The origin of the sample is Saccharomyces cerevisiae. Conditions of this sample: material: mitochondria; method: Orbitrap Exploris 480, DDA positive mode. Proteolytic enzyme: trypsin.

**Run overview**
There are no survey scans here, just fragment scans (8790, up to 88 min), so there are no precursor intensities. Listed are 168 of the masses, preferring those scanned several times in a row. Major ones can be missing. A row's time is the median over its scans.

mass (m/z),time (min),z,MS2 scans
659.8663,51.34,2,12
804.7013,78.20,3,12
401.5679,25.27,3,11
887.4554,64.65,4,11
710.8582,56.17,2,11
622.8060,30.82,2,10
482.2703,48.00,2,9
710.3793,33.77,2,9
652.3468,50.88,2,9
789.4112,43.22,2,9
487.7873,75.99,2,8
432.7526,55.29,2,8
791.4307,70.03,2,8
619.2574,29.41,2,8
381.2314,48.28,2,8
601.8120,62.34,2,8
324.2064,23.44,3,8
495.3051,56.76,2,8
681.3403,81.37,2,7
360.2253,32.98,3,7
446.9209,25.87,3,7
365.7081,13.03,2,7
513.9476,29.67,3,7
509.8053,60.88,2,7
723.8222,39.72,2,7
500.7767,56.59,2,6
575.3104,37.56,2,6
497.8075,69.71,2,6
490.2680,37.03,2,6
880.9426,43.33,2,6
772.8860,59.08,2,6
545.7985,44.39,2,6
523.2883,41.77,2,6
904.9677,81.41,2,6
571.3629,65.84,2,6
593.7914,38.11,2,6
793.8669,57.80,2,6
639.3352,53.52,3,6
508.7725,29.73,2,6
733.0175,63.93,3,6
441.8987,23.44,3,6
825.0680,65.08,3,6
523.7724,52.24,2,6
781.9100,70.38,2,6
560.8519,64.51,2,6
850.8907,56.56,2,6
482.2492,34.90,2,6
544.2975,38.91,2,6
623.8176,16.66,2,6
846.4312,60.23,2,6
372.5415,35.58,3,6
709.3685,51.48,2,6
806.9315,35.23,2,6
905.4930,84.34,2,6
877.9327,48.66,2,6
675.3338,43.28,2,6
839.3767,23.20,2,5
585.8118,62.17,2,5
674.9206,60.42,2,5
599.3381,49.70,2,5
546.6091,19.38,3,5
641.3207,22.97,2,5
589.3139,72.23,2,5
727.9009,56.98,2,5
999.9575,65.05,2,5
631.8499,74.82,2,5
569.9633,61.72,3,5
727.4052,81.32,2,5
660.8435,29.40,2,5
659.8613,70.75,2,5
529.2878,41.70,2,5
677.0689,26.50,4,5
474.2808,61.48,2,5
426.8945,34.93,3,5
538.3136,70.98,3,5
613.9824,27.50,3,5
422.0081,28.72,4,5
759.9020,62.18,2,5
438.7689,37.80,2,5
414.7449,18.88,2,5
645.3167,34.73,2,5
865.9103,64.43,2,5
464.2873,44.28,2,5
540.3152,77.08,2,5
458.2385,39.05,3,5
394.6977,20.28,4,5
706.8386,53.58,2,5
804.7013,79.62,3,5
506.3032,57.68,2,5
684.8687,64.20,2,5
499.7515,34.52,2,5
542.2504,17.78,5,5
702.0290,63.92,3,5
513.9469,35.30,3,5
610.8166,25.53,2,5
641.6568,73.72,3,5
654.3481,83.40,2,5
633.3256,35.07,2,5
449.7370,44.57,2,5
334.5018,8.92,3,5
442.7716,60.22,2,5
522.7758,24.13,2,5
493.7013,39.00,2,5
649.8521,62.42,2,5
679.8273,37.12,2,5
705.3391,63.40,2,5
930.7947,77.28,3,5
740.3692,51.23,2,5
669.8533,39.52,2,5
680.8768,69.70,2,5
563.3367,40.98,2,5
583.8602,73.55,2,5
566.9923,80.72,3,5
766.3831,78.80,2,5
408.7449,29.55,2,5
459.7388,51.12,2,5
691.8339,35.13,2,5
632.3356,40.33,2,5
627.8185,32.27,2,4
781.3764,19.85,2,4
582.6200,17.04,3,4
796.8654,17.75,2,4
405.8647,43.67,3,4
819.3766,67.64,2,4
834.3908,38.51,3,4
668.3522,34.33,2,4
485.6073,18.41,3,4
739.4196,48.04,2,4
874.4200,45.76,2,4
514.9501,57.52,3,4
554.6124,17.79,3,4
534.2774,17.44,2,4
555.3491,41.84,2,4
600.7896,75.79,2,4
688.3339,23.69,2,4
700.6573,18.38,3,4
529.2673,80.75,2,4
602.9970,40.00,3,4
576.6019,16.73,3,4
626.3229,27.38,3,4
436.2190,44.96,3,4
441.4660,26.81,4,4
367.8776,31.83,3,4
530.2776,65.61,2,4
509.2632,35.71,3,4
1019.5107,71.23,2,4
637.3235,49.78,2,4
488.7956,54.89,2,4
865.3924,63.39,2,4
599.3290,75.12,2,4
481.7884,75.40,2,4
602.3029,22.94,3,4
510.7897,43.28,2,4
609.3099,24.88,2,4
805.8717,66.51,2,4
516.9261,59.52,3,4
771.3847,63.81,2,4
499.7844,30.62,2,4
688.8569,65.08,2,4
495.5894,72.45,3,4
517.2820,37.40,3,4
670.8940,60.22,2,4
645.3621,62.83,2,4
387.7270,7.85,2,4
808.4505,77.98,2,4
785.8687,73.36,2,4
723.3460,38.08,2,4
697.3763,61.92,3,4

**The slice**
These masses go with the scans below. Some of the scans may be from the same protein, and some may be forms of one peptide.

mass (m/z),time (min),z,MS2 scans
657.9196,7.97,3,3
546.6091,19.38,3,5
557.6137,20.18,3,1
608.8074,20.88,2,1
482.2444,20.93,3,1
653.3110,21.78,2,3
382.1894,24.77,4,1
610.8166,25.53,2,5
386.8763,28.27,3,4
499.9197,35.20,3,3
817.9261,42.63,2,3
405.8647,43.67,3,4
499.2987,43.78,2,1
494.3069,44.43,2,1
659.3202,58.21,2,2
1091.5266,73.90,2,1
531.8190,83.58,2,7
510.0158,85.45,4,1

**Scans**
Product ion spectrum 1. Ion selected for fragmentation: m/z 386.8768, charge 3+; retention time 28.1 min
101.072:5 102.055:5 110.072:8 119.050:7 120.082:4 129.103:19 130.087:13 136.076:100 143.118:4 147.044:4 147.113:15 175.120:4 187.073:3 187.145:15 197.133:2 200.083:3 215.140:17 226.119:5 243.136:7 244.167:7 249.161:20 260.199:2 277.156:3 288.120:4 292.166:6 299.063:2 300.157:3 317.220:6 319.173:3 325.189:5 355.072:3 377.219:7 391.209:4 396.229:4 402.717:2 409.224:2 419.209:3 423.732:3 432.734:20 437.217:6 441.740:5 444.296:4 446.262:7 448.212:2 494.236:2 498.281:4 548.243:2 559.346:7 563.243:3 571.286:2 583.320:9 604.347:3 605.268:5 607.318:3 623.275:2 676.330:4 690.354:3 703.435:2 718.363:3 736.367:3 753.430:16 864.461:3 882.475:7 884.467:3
Call: YLEGLHEGLK
Confidence in the match: confident, 99%
Could also be: none in contention
Source protein: Low affinity vacuolar monovalent cation/H(+) antiporter (VNX1, P42839)
Labelled peaks: immonium E 102.055; immonium H 110.072; y1-H2O 129.103; y1-NH3 130.087; immonium Y 136.076; y1 147.113; EG internal 187.073; LE-CO internal 215.140; LE internal 243.136; a2 249.161; y2 260.199; b2 277.156; y5^2 292.166; LEG internal 300.157; y3 317.220; y7^2 377.219; y8-H2O^2 432.734; EGLH internal 437.217; y8^2 441.740; y4 446.262; y9^2 498.281; y5 583.320; y7 753.430; y8-H2O 864.461; y8 882.475

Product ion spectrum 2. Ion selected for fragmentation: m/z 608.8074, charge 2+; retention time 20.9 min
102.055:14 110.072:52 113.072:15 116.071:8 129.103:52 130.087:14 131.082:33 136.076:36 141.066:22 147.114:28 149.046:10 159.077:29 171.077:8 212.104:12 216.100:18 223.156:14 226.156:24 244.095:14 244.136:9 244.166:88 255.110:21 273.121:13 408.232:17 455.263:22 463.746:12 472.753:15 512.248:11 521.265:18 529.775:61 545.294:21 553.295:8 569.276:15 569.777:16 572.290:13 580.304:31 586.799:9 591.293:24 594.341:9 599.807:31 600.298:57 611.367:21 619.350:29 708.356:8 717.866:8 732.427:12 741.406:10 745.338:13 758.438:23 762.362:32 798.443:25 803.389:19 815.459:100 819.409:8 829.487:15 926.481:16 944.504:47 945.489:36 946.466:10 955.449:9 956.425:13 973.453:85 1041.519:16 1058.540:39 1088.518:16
Call: GTNEGFRPNPK
Confidence in the match: confident, 99%
Could also be: none in contention
Source protein: Meiotic sister-chromatid recombination protein 6, mitochondrial (MSC6, Q08818)
Labelled peaks: immonium E 102.055; y1-H2O 129.103; y1-NH3 130.087; a2 131.082; b2-H2O 141.066; y1 147.114; b2 159.077; PN internal 212.104; TN internal 216.100; y2-H2O 226.156; NE internal 244.095; y2 244.166; b3-H2O 255.110; b3 273.121; y7^2 408.232; y4 455.263; y8-H2O^2 463.746; y8^2 472.753; y9-NH3^2 521.265; y9^2 529.775; y10^2 580.304; y5-NH3 594.341; p-H2O^2 599.807; p-NH3^2 600.298; y5 611.367; y6-NH3 741.406; b7-NH3 745.338; y6 758.438; b7 762.362; y7 815.459; y8-H2O 926.481; y8 944.504; b9-H2O 955.449; b9-NH3 956.425; b9 973.453; y9-NH3 1041.519; y9 1058.540

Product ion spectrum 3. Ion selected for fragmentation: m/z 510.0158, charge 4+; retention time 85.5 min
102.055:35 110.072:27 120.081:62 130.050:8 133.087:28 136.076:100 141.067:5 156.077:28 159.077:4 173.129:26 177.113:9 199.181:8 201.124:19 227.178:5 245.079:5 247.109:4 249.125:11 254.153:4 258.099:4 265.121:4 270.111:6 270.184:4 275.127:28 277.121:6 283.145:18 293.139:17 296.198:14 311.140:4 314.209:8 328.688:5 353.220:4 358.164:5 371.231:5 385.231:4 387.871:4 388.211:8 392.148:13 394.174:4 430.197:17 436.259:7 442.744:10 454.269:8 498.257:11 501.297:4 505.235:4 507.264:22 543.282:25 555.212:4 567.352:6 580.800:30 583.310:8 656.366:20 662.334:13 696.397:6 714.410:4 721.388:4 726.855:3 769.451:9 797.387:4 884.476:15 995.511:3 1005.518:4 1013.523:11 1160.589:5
Call: TVISPDPNLSIDEVAVPDR
Confidence in the match: possible, 60%
Could also be: none in contention
Source protein: DNA-directed RNA polymerase III subunit RPC1 (RPO31, P04051), if the peptide is right
Labelled peaks: immonium E 102.055; a2 173.129; b2 201.124; b3-H2O 296.198; b3 314.209; y6^2 328.688; y9-H2O^2 498.257; y9^2 507.264; y6 656.366; y9-H2O 995.511; y9 1013.523

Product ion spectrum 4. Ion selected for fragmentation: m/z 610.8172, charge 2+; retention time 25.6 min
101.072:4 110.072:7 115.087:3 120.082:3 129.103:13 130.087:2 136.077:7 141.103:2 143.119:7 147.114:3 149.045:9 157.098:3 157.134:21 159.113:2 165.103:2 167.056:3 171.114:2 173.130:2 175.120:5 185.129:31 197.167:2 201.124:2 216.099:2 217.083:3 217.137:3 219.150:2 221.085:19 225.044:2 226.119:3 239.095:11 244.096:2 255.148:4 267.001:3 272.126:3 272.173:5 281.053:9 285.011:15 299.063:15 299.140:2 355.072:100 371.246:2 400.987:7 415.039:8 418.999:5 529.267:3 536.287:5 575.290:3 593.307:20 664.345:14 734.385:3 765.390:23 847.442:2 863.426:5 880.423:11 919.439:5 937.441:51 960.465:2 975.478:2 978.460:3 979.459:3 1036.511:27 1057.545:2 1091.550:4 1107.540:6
Call: LAVGDTAGTYPR
Confidence in the match: confident, 99%
Could also be: none in contention
Source protein: Hydroxyacylglutathione hydrolase, mitochondrial (GLO4, Q12320)
Labelled peaks: VG-CO internal 129.103; immonium Y 136.077; AV-CO internal 143.119; VG internal 157.098; a2 157.134; AV internal 171.114; y1 175.120; b2 185.129; DT internal 217.083; y2-NH3 255.148; VGD internal 272.126; y2 272.173; y4 536.287; y5-H2O 575.290; y5 593.307; y6 664.345; y7 765.390; y8 880.423; y9-H2O 919.439; y9 937.441; y10 1036.511; y11 1107.540

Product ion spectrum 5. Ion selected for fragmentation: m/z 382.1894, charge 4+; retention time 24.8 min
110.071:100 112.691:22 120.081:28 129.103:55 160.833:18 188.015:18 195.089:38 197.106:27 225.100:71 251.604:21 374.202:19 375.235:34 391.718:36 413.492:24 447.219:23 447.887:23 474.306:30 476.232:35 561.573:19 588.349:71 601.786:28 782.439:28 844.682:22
Call: VSHGC[+45.9877]TLGHNVSLR
Confidence in the match: confident, 99%
Could also be: none in contention
Source protein: Protein FMP27, mitochondrial (FMP27, Q06179)
Labelled peaks: immonium H 110.071; HG internal 195.089; SH-CO internal 197.106; SH internal 225.100; y3 375.235; y7^2 391.718; y12^3 447.219; y4 474.306; y13^3 476.232; y5 588.349; y11^2 601.786; y7 782.439

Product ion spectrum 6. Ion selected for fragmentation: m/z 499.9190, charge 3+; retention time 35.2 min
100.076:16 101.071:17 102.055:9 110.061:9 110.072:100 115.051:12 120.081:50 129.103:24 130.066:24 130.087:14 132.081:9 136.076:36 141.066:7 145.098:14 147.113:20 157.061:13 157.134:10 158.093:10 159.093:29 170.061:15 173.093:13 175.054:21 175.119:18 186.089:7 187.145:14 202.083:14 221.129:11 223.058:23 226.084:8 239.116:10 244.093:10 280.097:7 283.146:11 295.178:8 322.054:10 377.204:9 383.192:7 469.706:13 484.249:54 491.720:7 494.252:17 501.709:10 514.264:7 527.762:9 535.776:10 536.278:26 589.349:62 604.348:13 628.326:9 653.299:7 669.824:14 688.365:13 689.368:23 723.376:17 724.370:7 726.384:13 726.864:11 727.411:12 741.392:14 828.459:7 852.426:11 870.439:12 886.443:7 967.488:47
Call: QDAINETHPFGIR
Confidence in the match: probable, 90%
Could also be: none in contention
Source protein: Low affinity vacuolar monovalent cation/H(+) antiporter (VNX1, P42839)
Labelled peaks: a1 101.071; immonium E 102.055; immonium H 110.072; immonium F 120.081; y1-NH3 158.093; y1 175.119; b2-H2O 226.084; b2 244.093; y5^2 295.178; y9^2 535.776; y5 589.349; b6-H2O 653.299

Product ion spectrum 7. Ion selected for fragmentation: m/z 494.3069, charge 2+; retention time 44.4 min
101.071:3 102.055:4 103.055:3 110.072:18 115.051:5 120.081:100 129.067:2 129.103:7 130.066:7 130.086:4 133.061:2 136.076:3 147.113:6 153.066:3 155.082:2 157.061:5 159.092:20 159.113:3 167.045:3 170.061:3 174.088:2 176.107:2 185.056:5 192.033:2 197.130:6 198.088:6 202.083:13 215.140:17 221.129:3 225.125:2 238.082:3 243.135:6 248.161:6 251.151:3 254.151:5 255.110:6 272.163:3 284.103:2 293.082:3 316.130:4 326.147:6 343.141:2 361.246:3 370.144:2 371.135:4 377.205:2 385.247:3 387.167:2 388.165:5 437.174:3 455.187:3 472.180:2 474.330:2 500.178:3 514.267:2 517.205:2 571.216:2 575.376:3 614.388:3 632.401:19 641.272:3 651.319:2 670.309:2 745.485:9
Call: ELIGTIITK
Confidence in the match: confident, 99%
Could also be: none in contention
Source protein: Delta(3,5)-Delta(2,4)-dienoyl-CoA isomerase (DCI1, Q08558)
Labelled peaks: a1 102.055; y1-H2O 129.103; y1-NH3 130.086; y1 147.113; a2 215.140; b2-H2O 225.125; b2 243.135; y2 248.161; IGT-H2O internal 254.151; IGT internal 272.163; y3 361.246; LIGT internal 385.247; y4 474.330; y5 575.376; y6-H2O 614.388; y6 632.401; y7 745.485

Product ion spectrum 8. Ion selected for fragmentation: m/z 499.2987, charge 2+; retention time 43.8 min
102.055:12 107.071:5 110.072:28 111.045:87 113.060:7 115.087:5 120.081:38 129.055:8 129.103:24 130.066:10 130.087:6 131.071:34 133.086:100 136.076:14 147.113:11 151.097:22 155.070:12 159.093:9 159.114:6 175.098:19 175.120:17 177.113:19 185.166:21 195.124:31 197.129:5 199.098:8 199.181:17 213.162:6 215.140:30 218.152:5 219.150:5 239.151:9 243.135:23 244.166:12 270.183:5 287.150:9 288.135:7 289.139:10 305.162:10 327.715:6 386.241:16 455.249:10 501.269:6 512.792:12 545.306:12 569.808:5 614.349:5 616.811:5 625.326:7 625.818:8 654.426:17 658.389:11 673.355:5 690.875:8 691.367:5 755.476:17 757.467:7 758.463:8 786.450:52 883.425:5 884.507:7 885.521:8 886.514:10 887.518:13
Call: IETPLSLPK
Confidence in the match: probable, 90%
Could also be: none in contention
Source protein: Protein FMP27, mitochondrial (FMP27, Q06179)
Labelled peaks: immonium E 102.055; y1-H2O 129.103; y1-NH3 130.087; y1 147.113; a2 215.140; b2 243.135; y2 244.166; y5-H2O^2 270.183; y6^2 327.715; y6 654.426; y7 755.476; y8 884.507

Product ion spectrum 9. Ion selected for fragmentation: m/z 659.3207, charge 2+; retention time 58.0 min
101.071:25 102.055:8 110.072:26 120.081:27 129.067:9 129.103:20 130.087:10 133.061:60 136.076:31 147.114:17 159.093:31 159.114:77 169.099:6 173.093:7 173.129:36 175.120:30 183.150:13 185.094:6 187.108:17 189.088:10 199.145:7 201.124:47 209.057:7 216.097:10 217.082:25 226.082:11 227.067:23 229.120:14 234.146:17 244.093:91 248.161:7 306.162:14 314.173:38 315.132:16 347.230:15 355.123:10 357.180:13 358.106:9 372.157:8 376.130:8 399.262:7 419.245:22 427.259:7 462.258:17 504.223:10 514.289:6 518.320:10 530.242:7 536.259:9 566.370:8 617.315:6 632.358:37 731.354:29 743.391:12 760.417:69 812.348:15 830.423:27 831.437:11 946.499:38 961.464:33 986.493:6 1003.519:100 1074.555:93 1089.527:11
Call: DQAGWQNVLMR
Confidence in the match: confident, 99%
Could also be: none in contention
Source protein: Saccharopine dehydrogenase [NAD(+), L-lysine-forming] (LYS1, P38998)
Labelled peaks: immonium Q 101.071; AG internal 129.067; immonium W 159.093; y1 175.120; a2 216.097; b2-H2O 226.082; b2-NH3 227.067; b2 244.093; y2 306.162; b3 315.132; b4-NH3 355.123; b4 372.157; y3 419.245; y4 518.320; y5 632.358; y6-NH3 743.391; y6 760.417; y7 946.499; y8-NH3 986.493; y8 1003.519; y9 1074.555

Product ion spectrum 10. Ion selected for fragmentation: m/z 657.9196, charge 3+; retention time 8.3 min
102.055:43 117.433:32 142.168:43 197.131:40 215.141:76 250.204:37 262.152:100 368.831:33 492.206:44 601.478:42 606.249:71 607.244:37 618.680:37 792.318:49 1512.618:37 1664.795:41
Call: ELPHDDNDDEDANDDSR
Confidence in the match: probable, 90%
Could also be: none in contention
Source protein: Low affinity vacuolar monovalent cation/H(+) antiporter (VNX1, P42839)
Labelled peaks: a1 102.055; a2 215.141; y2 262.152; y4 492.206; y5 606.249; y7 792.318

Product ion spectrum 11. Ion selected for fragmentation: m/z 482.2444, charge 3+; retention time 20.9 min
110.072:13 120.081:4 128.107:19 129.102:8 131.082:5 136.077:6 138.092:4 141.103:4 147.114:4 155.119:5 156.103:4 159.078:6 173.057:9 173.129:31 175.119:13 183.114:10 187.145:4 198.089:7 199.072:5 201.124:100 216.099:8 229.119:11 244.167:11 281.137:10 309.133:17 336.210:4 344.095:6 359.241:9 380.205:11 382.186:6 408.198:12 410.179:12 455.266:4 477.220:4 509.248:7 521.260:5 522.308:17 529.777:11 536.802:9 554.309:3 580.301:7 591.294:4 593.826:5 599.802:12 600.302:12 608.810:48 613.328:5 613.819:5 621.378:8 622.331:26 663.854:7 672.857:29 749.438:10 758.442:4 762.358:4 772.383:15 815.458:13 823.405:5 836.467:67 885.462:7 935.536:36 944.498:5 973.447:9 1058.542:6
Relative to scan 2, this peptide measures about 228.11 Da heavier. Recurring here: scan 2's y2, y4, y6, y7, y8, y9, y9^2 and y10^2.
Call: DLGTNEGFRPNPK
Confidence in the match: confident, 99%
Could also be: none in contention
Source protein: Meiotic sister-chromatid recombination protein 6, mitochondrial (MSC6, Q08818)
Labelled peaks: immonium F 120.081; y1-H2O 129.102; y1 147.114; a2 201.124; b2 229.119; y2 244.167; y4 455.266; y9-NH3^2 521.260; y9^2 529.777; y10^2 580.301; y11-H2O^2 599.802; y11-NH3^2 600.302; y11^2 608.810; y6 758.442; y7 815.458; y8 944.498; b9-NH3 973.447; y9 1058.542

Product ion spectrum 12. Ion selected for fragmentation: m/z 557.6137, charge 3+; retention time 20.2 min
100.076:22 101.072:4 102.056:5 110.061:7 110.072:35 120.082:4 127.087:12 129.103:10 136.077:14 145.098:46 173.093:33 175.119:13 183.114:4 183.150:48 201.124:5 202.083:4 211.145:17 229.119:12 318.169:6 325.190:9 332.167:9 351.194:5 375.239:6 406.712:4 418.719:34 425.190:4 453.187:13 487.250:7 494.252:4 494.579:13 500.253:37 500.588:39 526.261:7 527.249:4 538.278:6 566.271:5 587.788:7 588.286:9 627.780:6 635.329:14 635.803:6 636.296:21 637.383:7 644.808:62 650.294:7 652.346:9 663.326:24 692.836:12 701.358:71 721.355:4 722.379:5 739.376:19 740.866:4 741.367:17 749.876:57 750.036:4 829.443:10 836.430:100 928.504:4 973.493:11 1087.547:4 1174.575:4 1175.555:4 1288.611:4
Call: ATPLNSNHPSYNSIR
Confidence in the match: confident, 99%
Could also be: none in contention
Source protein: Low affinity vacuolar monovalent cation/H(+) antiporter (VNX1, P42839)
Labelled peaks: immonium H 110.072; immonium Y 136.077; a2 145.098; b2 173.093; y1 175.119; SI-H2O internal 183.114; PL-CO internal 183.150; SI internal 201.124; NS internal 202.083; PL internal 211.145; PLN internal 325.190; y3 375.239; y7^2 418.719; NSNH internal 453.187; y8^2 487.250; y13^3 500.253; y13^3 13C 500.588; y10^2 587.788; y10^2 13C 588.286; y11-H2O^2 635.803; y11-NH3^2 636.296; y11^2 644.808; y5 652.346; PLNSNH internal 663.326; y12-NH3^2 692.836; y12^2 701.358; y6 739.376; y13-H2O^2 740.866; y13-NH3^2 741.367; y13^2 749.876; y7 836.430; y8 973.493; y9 1087.547; y10 1174.575; y11 1288.611

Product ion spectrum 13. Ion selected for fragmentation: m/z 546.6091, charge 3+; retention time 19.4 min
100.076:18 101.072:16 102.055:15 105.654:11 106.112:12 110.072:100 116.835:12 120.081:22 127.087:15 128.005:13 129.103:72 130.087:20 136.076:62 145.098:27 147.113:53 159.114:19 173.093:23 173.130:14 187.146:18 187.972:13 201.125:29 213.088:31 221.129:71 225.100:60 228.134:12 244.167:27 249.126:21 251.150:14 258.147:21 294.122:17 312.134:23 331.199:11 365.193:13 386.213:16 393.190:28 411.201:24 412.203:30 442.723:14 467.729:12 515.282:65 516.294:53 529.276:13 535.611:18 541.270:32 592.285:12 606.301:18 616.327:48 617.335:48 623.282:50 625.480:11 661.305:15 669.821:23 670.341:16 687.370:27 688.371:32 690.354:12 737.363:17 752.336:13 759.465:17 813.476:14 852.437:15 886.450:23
Call: SHSVPDLNTATPSSPK
Confidence in the match: confident, 99%
Could also be: none in contention
Source protein: Low affinity vacuolar monovalent cation/H(+) antiporter (VNX1, P42839)
Labelled peaks: immonium H 110.072; y1-H2O 129.103; y1-NH3 130.087; y1 147.113; b2 225.100; y2 244.167; y5^2 258.147; b3-H2O 294.122; b3 312.134; y3 331.199; b4-H2O 393.190; b4 411.201; y9-H2O^2 442.723; y5 515.282; y6 616.327; b6 623.282; y7-NH3 670.341; y7 687.370; b15-H2O^2 737.363

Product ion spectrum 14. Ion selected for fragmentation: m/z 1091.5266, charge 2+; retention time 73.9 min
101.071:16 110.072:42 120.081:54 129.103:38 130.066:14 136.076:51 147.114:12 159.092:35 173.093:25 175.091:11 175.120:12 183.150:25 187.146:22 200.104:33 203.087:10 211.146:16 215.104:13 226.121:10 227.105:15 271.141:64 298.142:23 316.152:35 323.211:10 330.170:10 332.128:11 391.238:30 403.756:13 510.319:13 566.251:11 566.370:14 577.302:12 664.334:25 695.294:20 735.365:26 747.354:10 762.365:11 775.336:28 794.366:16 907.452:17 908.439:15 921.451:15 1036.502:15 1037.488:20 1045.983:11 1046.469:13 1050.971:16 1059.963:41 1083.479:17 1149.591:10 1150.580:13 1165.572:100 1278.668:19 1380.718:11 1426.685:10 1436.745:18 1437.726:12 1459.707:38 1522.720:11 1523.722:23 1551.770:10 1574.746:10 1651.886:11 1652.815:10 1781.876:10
Call: AQAMETNGTLPFWASGEPFK
Confidence in the match: probable, 90%
Could also be: none in contention
Source protein: Delta(3,5)-Delta(2,4)-dienoyl-CoA isomerase (DCI1, Q08558)
Labelled peaks: immonium Q 101.071; immonium F 120.081; y1-H2O 129.103; y1 147.114; immonium W 159.092; b2 200.104; b3 271.141; AME internal 332.128; y3 391.238; y5 577.302; y6 664.334; y7 735.365; y8 921.451; y10 1165.572; y11 1278.668

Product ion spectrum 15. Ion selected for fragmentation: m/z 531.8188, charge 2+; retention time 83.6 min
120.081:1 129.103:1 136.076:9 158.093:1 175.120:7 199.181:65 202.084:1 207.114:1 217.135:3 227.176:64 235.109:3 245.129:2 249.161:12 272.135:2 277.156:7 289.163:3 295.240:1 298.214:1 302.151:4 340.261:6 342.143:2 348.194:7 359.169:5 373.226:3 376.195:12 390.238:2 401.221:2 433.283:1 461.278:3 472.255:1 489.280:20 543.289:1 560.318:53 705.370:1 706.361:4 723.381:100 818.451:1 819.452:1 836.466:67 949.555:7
Call: not identified

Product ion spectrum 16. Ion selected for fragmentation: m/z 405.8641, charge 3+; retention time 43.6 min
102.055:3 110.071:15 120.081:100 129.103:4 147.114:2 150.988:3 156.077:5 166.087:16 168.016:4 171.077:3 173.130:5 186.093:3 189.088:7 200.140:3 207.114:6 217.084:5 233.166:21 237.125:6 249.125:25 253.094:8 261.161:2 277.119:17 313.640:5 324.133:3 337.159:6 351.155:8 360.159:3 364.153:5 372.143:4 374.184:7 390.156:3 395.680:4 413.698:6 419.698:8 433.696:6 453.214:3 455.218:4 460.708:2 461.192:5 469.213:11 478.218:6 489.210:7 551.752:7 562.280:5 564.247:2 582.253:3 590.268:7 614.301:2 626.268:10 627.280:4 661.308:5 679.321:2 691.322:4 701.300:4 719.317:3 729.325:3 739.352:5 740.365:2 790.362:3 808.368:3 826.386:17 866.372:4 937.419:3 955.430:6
Call: LFESLHDHAF
Confidence in the match: confident, 99%
Could also be: none in contention
Source protein: Dolichol-phosphate mannosyltransferase (DPM1, P14020)
Labelled peaks: immonium E 102.055; immonium H 110.071; immonium F 120.081; y1 166.087; ES-CO internal 189.088; ES internal 217.084; a2 233.166; y2 237.125; FE-CO internal 249.125; HD internal 253.094; b2 261.161; FE internal 277.119; y5^2 313.640; DHA internal 324.133; FES internal 364.153; y3 374.184; HDH internal 390.156; y7^2 413.698; SLHD internal 453.214; HDHA internal 461.192; y8-H2O^2 469.213; y8^2 478.218; y4 489.210; y9^2 551.752; y5 626.268; y6 739.352; y7-H2O 808.368; y7 826.386; y8-H2O 937.419; y8 955.430

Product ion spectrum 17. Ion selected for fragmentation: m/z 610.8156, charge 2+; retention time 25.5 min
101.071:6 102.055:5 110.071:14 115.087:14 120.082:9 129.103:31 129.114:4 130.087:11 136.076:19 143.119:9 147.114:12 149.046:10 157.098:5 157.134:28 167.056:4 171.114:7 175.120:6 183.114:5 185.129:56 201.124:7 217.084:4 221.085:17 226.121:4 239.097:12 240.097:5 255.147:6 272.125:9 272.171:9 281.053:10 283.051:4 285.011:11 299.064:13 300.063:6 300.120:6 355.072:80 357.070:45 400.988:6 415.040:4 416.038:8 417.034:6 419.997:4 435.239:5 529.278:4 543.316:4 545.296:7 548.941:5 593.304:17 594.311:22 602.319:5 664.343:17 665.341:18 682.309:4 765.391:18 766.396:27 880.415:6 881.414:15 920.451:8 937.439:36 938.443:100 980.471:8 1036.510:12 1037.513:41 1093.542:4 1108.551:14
Same precursor as scan 4 and at about the same time. Recurring here: scan 4's y1, y2, y5, y6, y7, y8, y9 and y10.
Call: LAVGDTAGTYPR
Confidence in the match: confident, 99%
Could also be: none in contention
Source protein: Hydroxyacylglutathione hydrolase, mitochondrial (GLO4, Q12320)
Labelled peaks: immonium R 129.114; immonium Y 136.076; a2 157.134; y1 175.120; b2 185.129; y2-NH3 255.147; VGD internal 272.125; y2 272.171; y3 435.239; y5 593.304; y6 664.343; y7 765.391; y8 880.415; y9 937.439; y10 1036.510

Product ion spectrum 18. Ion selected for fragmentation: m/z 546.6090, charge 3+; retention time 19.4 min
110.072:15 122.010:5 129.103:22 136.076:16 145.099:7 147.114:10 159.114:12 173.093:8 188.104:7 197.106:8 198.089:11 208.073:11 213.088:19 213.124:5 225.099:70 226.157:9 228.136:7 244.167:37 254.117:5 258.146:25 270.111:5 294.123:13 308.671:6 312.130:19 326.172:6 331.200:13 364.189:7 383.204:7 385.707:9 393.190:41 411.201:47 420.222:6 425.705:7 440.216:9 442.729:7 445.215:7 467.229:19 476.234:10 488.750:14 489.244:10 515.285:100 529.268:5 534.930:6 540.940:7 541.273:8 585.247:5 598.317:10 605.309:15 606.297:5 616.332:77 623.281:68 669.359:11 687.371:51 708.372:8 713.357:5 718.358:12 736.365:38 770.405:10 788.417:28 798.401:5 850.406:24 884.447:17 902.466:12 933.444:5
Same precursor as scan 13 and at about the same time. Recurring here: that scan's b6, y1, y2, y3, y5, y5^2, y6 and y7.
Call: SHSVPDLNTATPSSPK
Confidence in the match: confident, 99%
Could also be: none in contention
Source protein: Low affinity vacuolar monovalent cation/H(+) antiporter (VNX1, P42839)
Labelled peaks: immonium H 110.072; y1-H2O 129.103; TA-CO internal 145.099; y1 147.114; TA internal 173.093; a2 197.106; PD internal 213.088; b2 225.099; y2-H2O 226.157; LN internal 228.136; y2 244.167; y5^2 258.146; b3-H2O 294.123; y6^2 308.671; b3 312.130; PDL internal 326.172; y3 331.200; a4 383.204; y8-H2O^2 385.707; b4-H2O 393.190; b4 411.201; b8^2 425.705; PDLN internal 440.216; y9-H2O^2 442.729; b9-H2O^2 467.229; b9^2 476.234; y5 515.285; p-NH3^3 540.940; p-NH3^3 13C 541.273; y6-H2O 598.317; y12-H2O^2 605.309; y6 616.332; b6 623.281; y7-H2O 669.359; y7 687.371; a7 708.372; b7-H2O 718.358; b7 736.365; y8-H2O 770.405; y8 788.417; b8 850.406; y9-H2O 884.447; y9 902.466; b9-H2O 933.444

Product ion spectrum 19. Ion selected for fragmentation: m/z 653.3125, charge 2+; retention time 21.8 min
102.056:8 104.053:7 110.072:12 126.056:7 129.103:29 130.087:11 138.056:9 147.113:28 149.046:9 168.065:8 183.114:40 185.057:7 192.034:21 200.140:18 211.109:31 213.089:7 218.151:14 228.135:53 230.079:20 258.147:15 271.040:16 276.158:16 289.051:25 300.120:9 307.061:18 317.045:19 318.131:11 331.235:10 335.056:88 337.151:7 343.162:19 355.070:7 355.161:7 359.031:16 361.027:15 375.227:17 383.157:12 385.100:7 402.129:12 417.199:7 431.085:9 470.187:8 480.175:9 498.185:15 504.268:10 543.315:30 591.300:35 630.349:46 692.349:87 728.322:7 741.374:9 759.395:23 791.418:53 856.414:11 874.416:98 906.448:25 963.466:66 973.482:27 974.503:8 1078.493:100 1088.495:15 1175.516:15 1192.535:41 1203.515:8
Call: LNDGDVTSEVEK
Confidence in the match: confident, 99%
Could also be: none in contention
Source protein: Delta(3,5)-Delta(2,4)-dienoyl-CoA isomerase (DCI1, Q08558)
Labelled peaks: immonium E 102.056; y1-H2O 129.103; y1-NH3 130.087; y1 147.113; a2 200.140; b2-NH3 211.109; b2 228.135; ND internal 230.079; y2-H2O 258.147; y2 276.158; TSE-H2O internal 300.120; TSE internal 318.131; b3 343.162; y3 375.227; b4-NH3 383.157; NDGD internal 402.129; VTSE internal 417.199; b5-NH3 498.185; y4 504.268; y5 591.300; y6 692.349; y7 791.418; y8 906.448; y9 963.466; y10 1078.493; y11-NH3 1175.516; y11 1192.535

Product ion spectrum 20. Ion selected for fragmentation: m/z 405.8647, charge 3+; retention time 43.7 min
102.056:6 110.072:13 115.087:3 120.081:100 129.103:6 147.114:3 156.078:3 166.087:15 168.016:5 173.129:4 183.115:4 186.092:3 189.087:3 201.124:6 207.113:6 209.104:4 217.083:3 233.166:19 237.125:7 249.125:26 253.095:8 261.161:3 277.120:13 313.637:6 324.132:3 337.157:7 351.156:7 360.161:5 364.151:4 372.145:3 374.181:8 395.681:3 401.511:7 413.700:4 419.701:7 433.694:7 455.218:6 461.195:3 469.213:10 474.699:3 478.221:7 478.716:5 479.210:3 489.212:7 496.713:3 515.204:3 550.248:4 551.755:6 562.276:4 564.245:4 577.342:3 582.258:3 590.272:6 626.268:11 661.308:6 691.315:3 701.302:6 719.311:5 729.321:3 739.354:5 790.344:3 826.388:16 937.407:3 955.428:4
Same precursor as scan 16 and at about the same time. Recurring here: that scan's y5, y5^2, y6, y7, y7^2, y8, y8^2 and y9^2.
Call: LFESLHDHAF
Confidence in the match: confident, 99%
Could also be: none in contention
Source protein: Dolichol-phosphate mannosyltransferase (DPM1, P14020)
Labelled peaks: immonium E 102.056; immonium H 110.072; immonium F 120.081; y1 166.087; SL-CO internal 173.129; SL-H2O internal 183.115; ES-CO internal 189.087; SL internal 201.124; HA internal 209.104; ES internal 217.083; a2 233.166; y2 237.125; FE-CO internal 249.125; HD internal 253.095; b2 261.161; FE internal 277.120; y5^2 313.637; DHA internal 324.132; FES internal 364.151; y3 374.181; y7^2 413.700; HDHA internal 461.195; y8-H2O^2 469.213; y8^2 478.221; y4 489.212; y9^2 551.755; y5 626.268; y6 739.354; y7 826.388; y8-H2O 937.407; y8 955.428

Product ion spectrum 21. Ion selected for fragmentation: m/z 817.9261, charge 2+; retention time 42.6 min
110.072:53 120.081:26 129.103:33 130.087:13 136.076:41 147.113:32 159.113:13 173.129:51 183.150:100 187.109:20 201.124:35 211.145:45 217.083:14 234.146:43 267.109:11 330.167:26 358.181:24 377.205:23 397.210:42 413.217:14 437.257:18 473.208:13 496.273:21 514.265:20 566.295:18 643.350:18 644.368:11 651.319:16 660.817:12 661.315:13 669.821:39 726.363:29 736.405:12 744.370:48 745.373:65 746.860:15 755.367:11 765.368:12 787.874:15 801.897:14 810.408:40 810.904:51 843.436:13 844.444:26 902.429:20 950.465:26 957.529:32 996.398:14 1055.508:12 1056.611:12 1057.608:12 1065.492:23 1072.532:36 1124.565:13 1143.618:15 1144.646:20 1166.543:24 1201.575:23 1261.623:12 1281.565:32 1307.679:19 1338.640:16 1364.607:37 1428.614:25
Call: SIEYSVIVPAYHEK
Confidence in the match: probable, 90%
Could also be: none in contention
Source protein: Dolichol-phosphate mannosyltransferase (DPM1, P14020)
Labelled peaks: immonium H 110.072; y1-H2O 129.103; y1-NH3 130.087; immonium Y 136.076; y1 147.113; a2 173.129; b2 201.124; b3 330.167; y3 413.217; b6-H2O 661.315; y6-H2O 726.363; y6 744.370; y7 843.436

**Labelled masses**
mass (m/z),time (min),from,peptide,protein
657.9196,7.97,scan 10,ELPHDDNDDEDANDDSR,VNX1
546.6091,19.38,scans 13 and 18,SHSVPDLNTATPSSPK,VNX1
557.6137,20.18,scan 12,ATPLNSNHPSYNSIR,VNX1
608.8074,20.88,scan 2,GTNEGFRPNPK,MSC6
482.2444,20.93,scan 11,DLGTNEGFRPNPK,MSC6
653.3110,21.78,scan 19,LNDGDVTSEVEK,DCI1
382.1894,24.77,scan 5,VSHGC[+45.9877]TLGHNVSLR,FMP27
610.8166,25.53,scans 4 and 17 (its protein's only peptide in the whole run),LAVGDTAGTYPR,GLO4 (rests on one peptide)
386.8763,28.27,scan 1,YLEGLHEGLK,VNX1
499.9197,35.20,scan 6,QDAINETHPFGIR,VNX1
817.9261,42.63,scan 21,SIEYSVIVPAYHEK,DPM1
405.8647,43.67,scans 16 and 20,LFESLHDHAF,DPM1
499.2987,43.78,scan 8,IETPLSLPK,FMP27
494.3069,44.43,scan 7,ELIGTIITK,DCI1
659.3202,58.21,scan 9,DQAGWQNVLMR,LYS1
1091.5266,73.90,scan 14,AQAMETNGTLPFWASGEPFK,DCI1
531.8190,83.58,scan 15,unknown,-
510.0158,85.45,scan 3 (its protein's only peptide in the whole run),TVISPDPNLSIDEVAVPDR (uncertain),"RPO31, if the peptide is right (rests on one peptide)"

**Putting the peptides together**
- Scans 1, 6, 10, 12, 13 and 18: 5 peptides of Low affinity vacuolar monovalent cation/H(+) antiporter (VNX1, P42839). These scans cover residues 53-62, 108-123, 131-147, 192-204 and 364-378 of its 908 residues.
- Scans 2 and 11: 2 peptides of Meiotic sister-chromatid recombination protein 6, mitochondrial (MSC6, Q08818). These scans cover residues 662-674 of its 692 residues.
- Scans 5 and 8: 2 peptides of Protein FMP27, mitochondrial (FMP27, Q06179). These scans cover residues 1044-1052 and 1857-1870 of its 2628 residues.
- Scans 7, 14 and 19: 3 peptides of Delta(3,5)-Delta(2,4)-dienoyl-CoA isomerase (DCI1, Q08558). These scans cover residues 72-83, 182-190 and 238-257 of its 271 residues.
- Scans 16, 20 and 21: 2 peptides of Dolichol-phosphate mannosyltransferase (DPM1, P14020). These scans cover residues 2-15 and 108-117 of its 267 residues.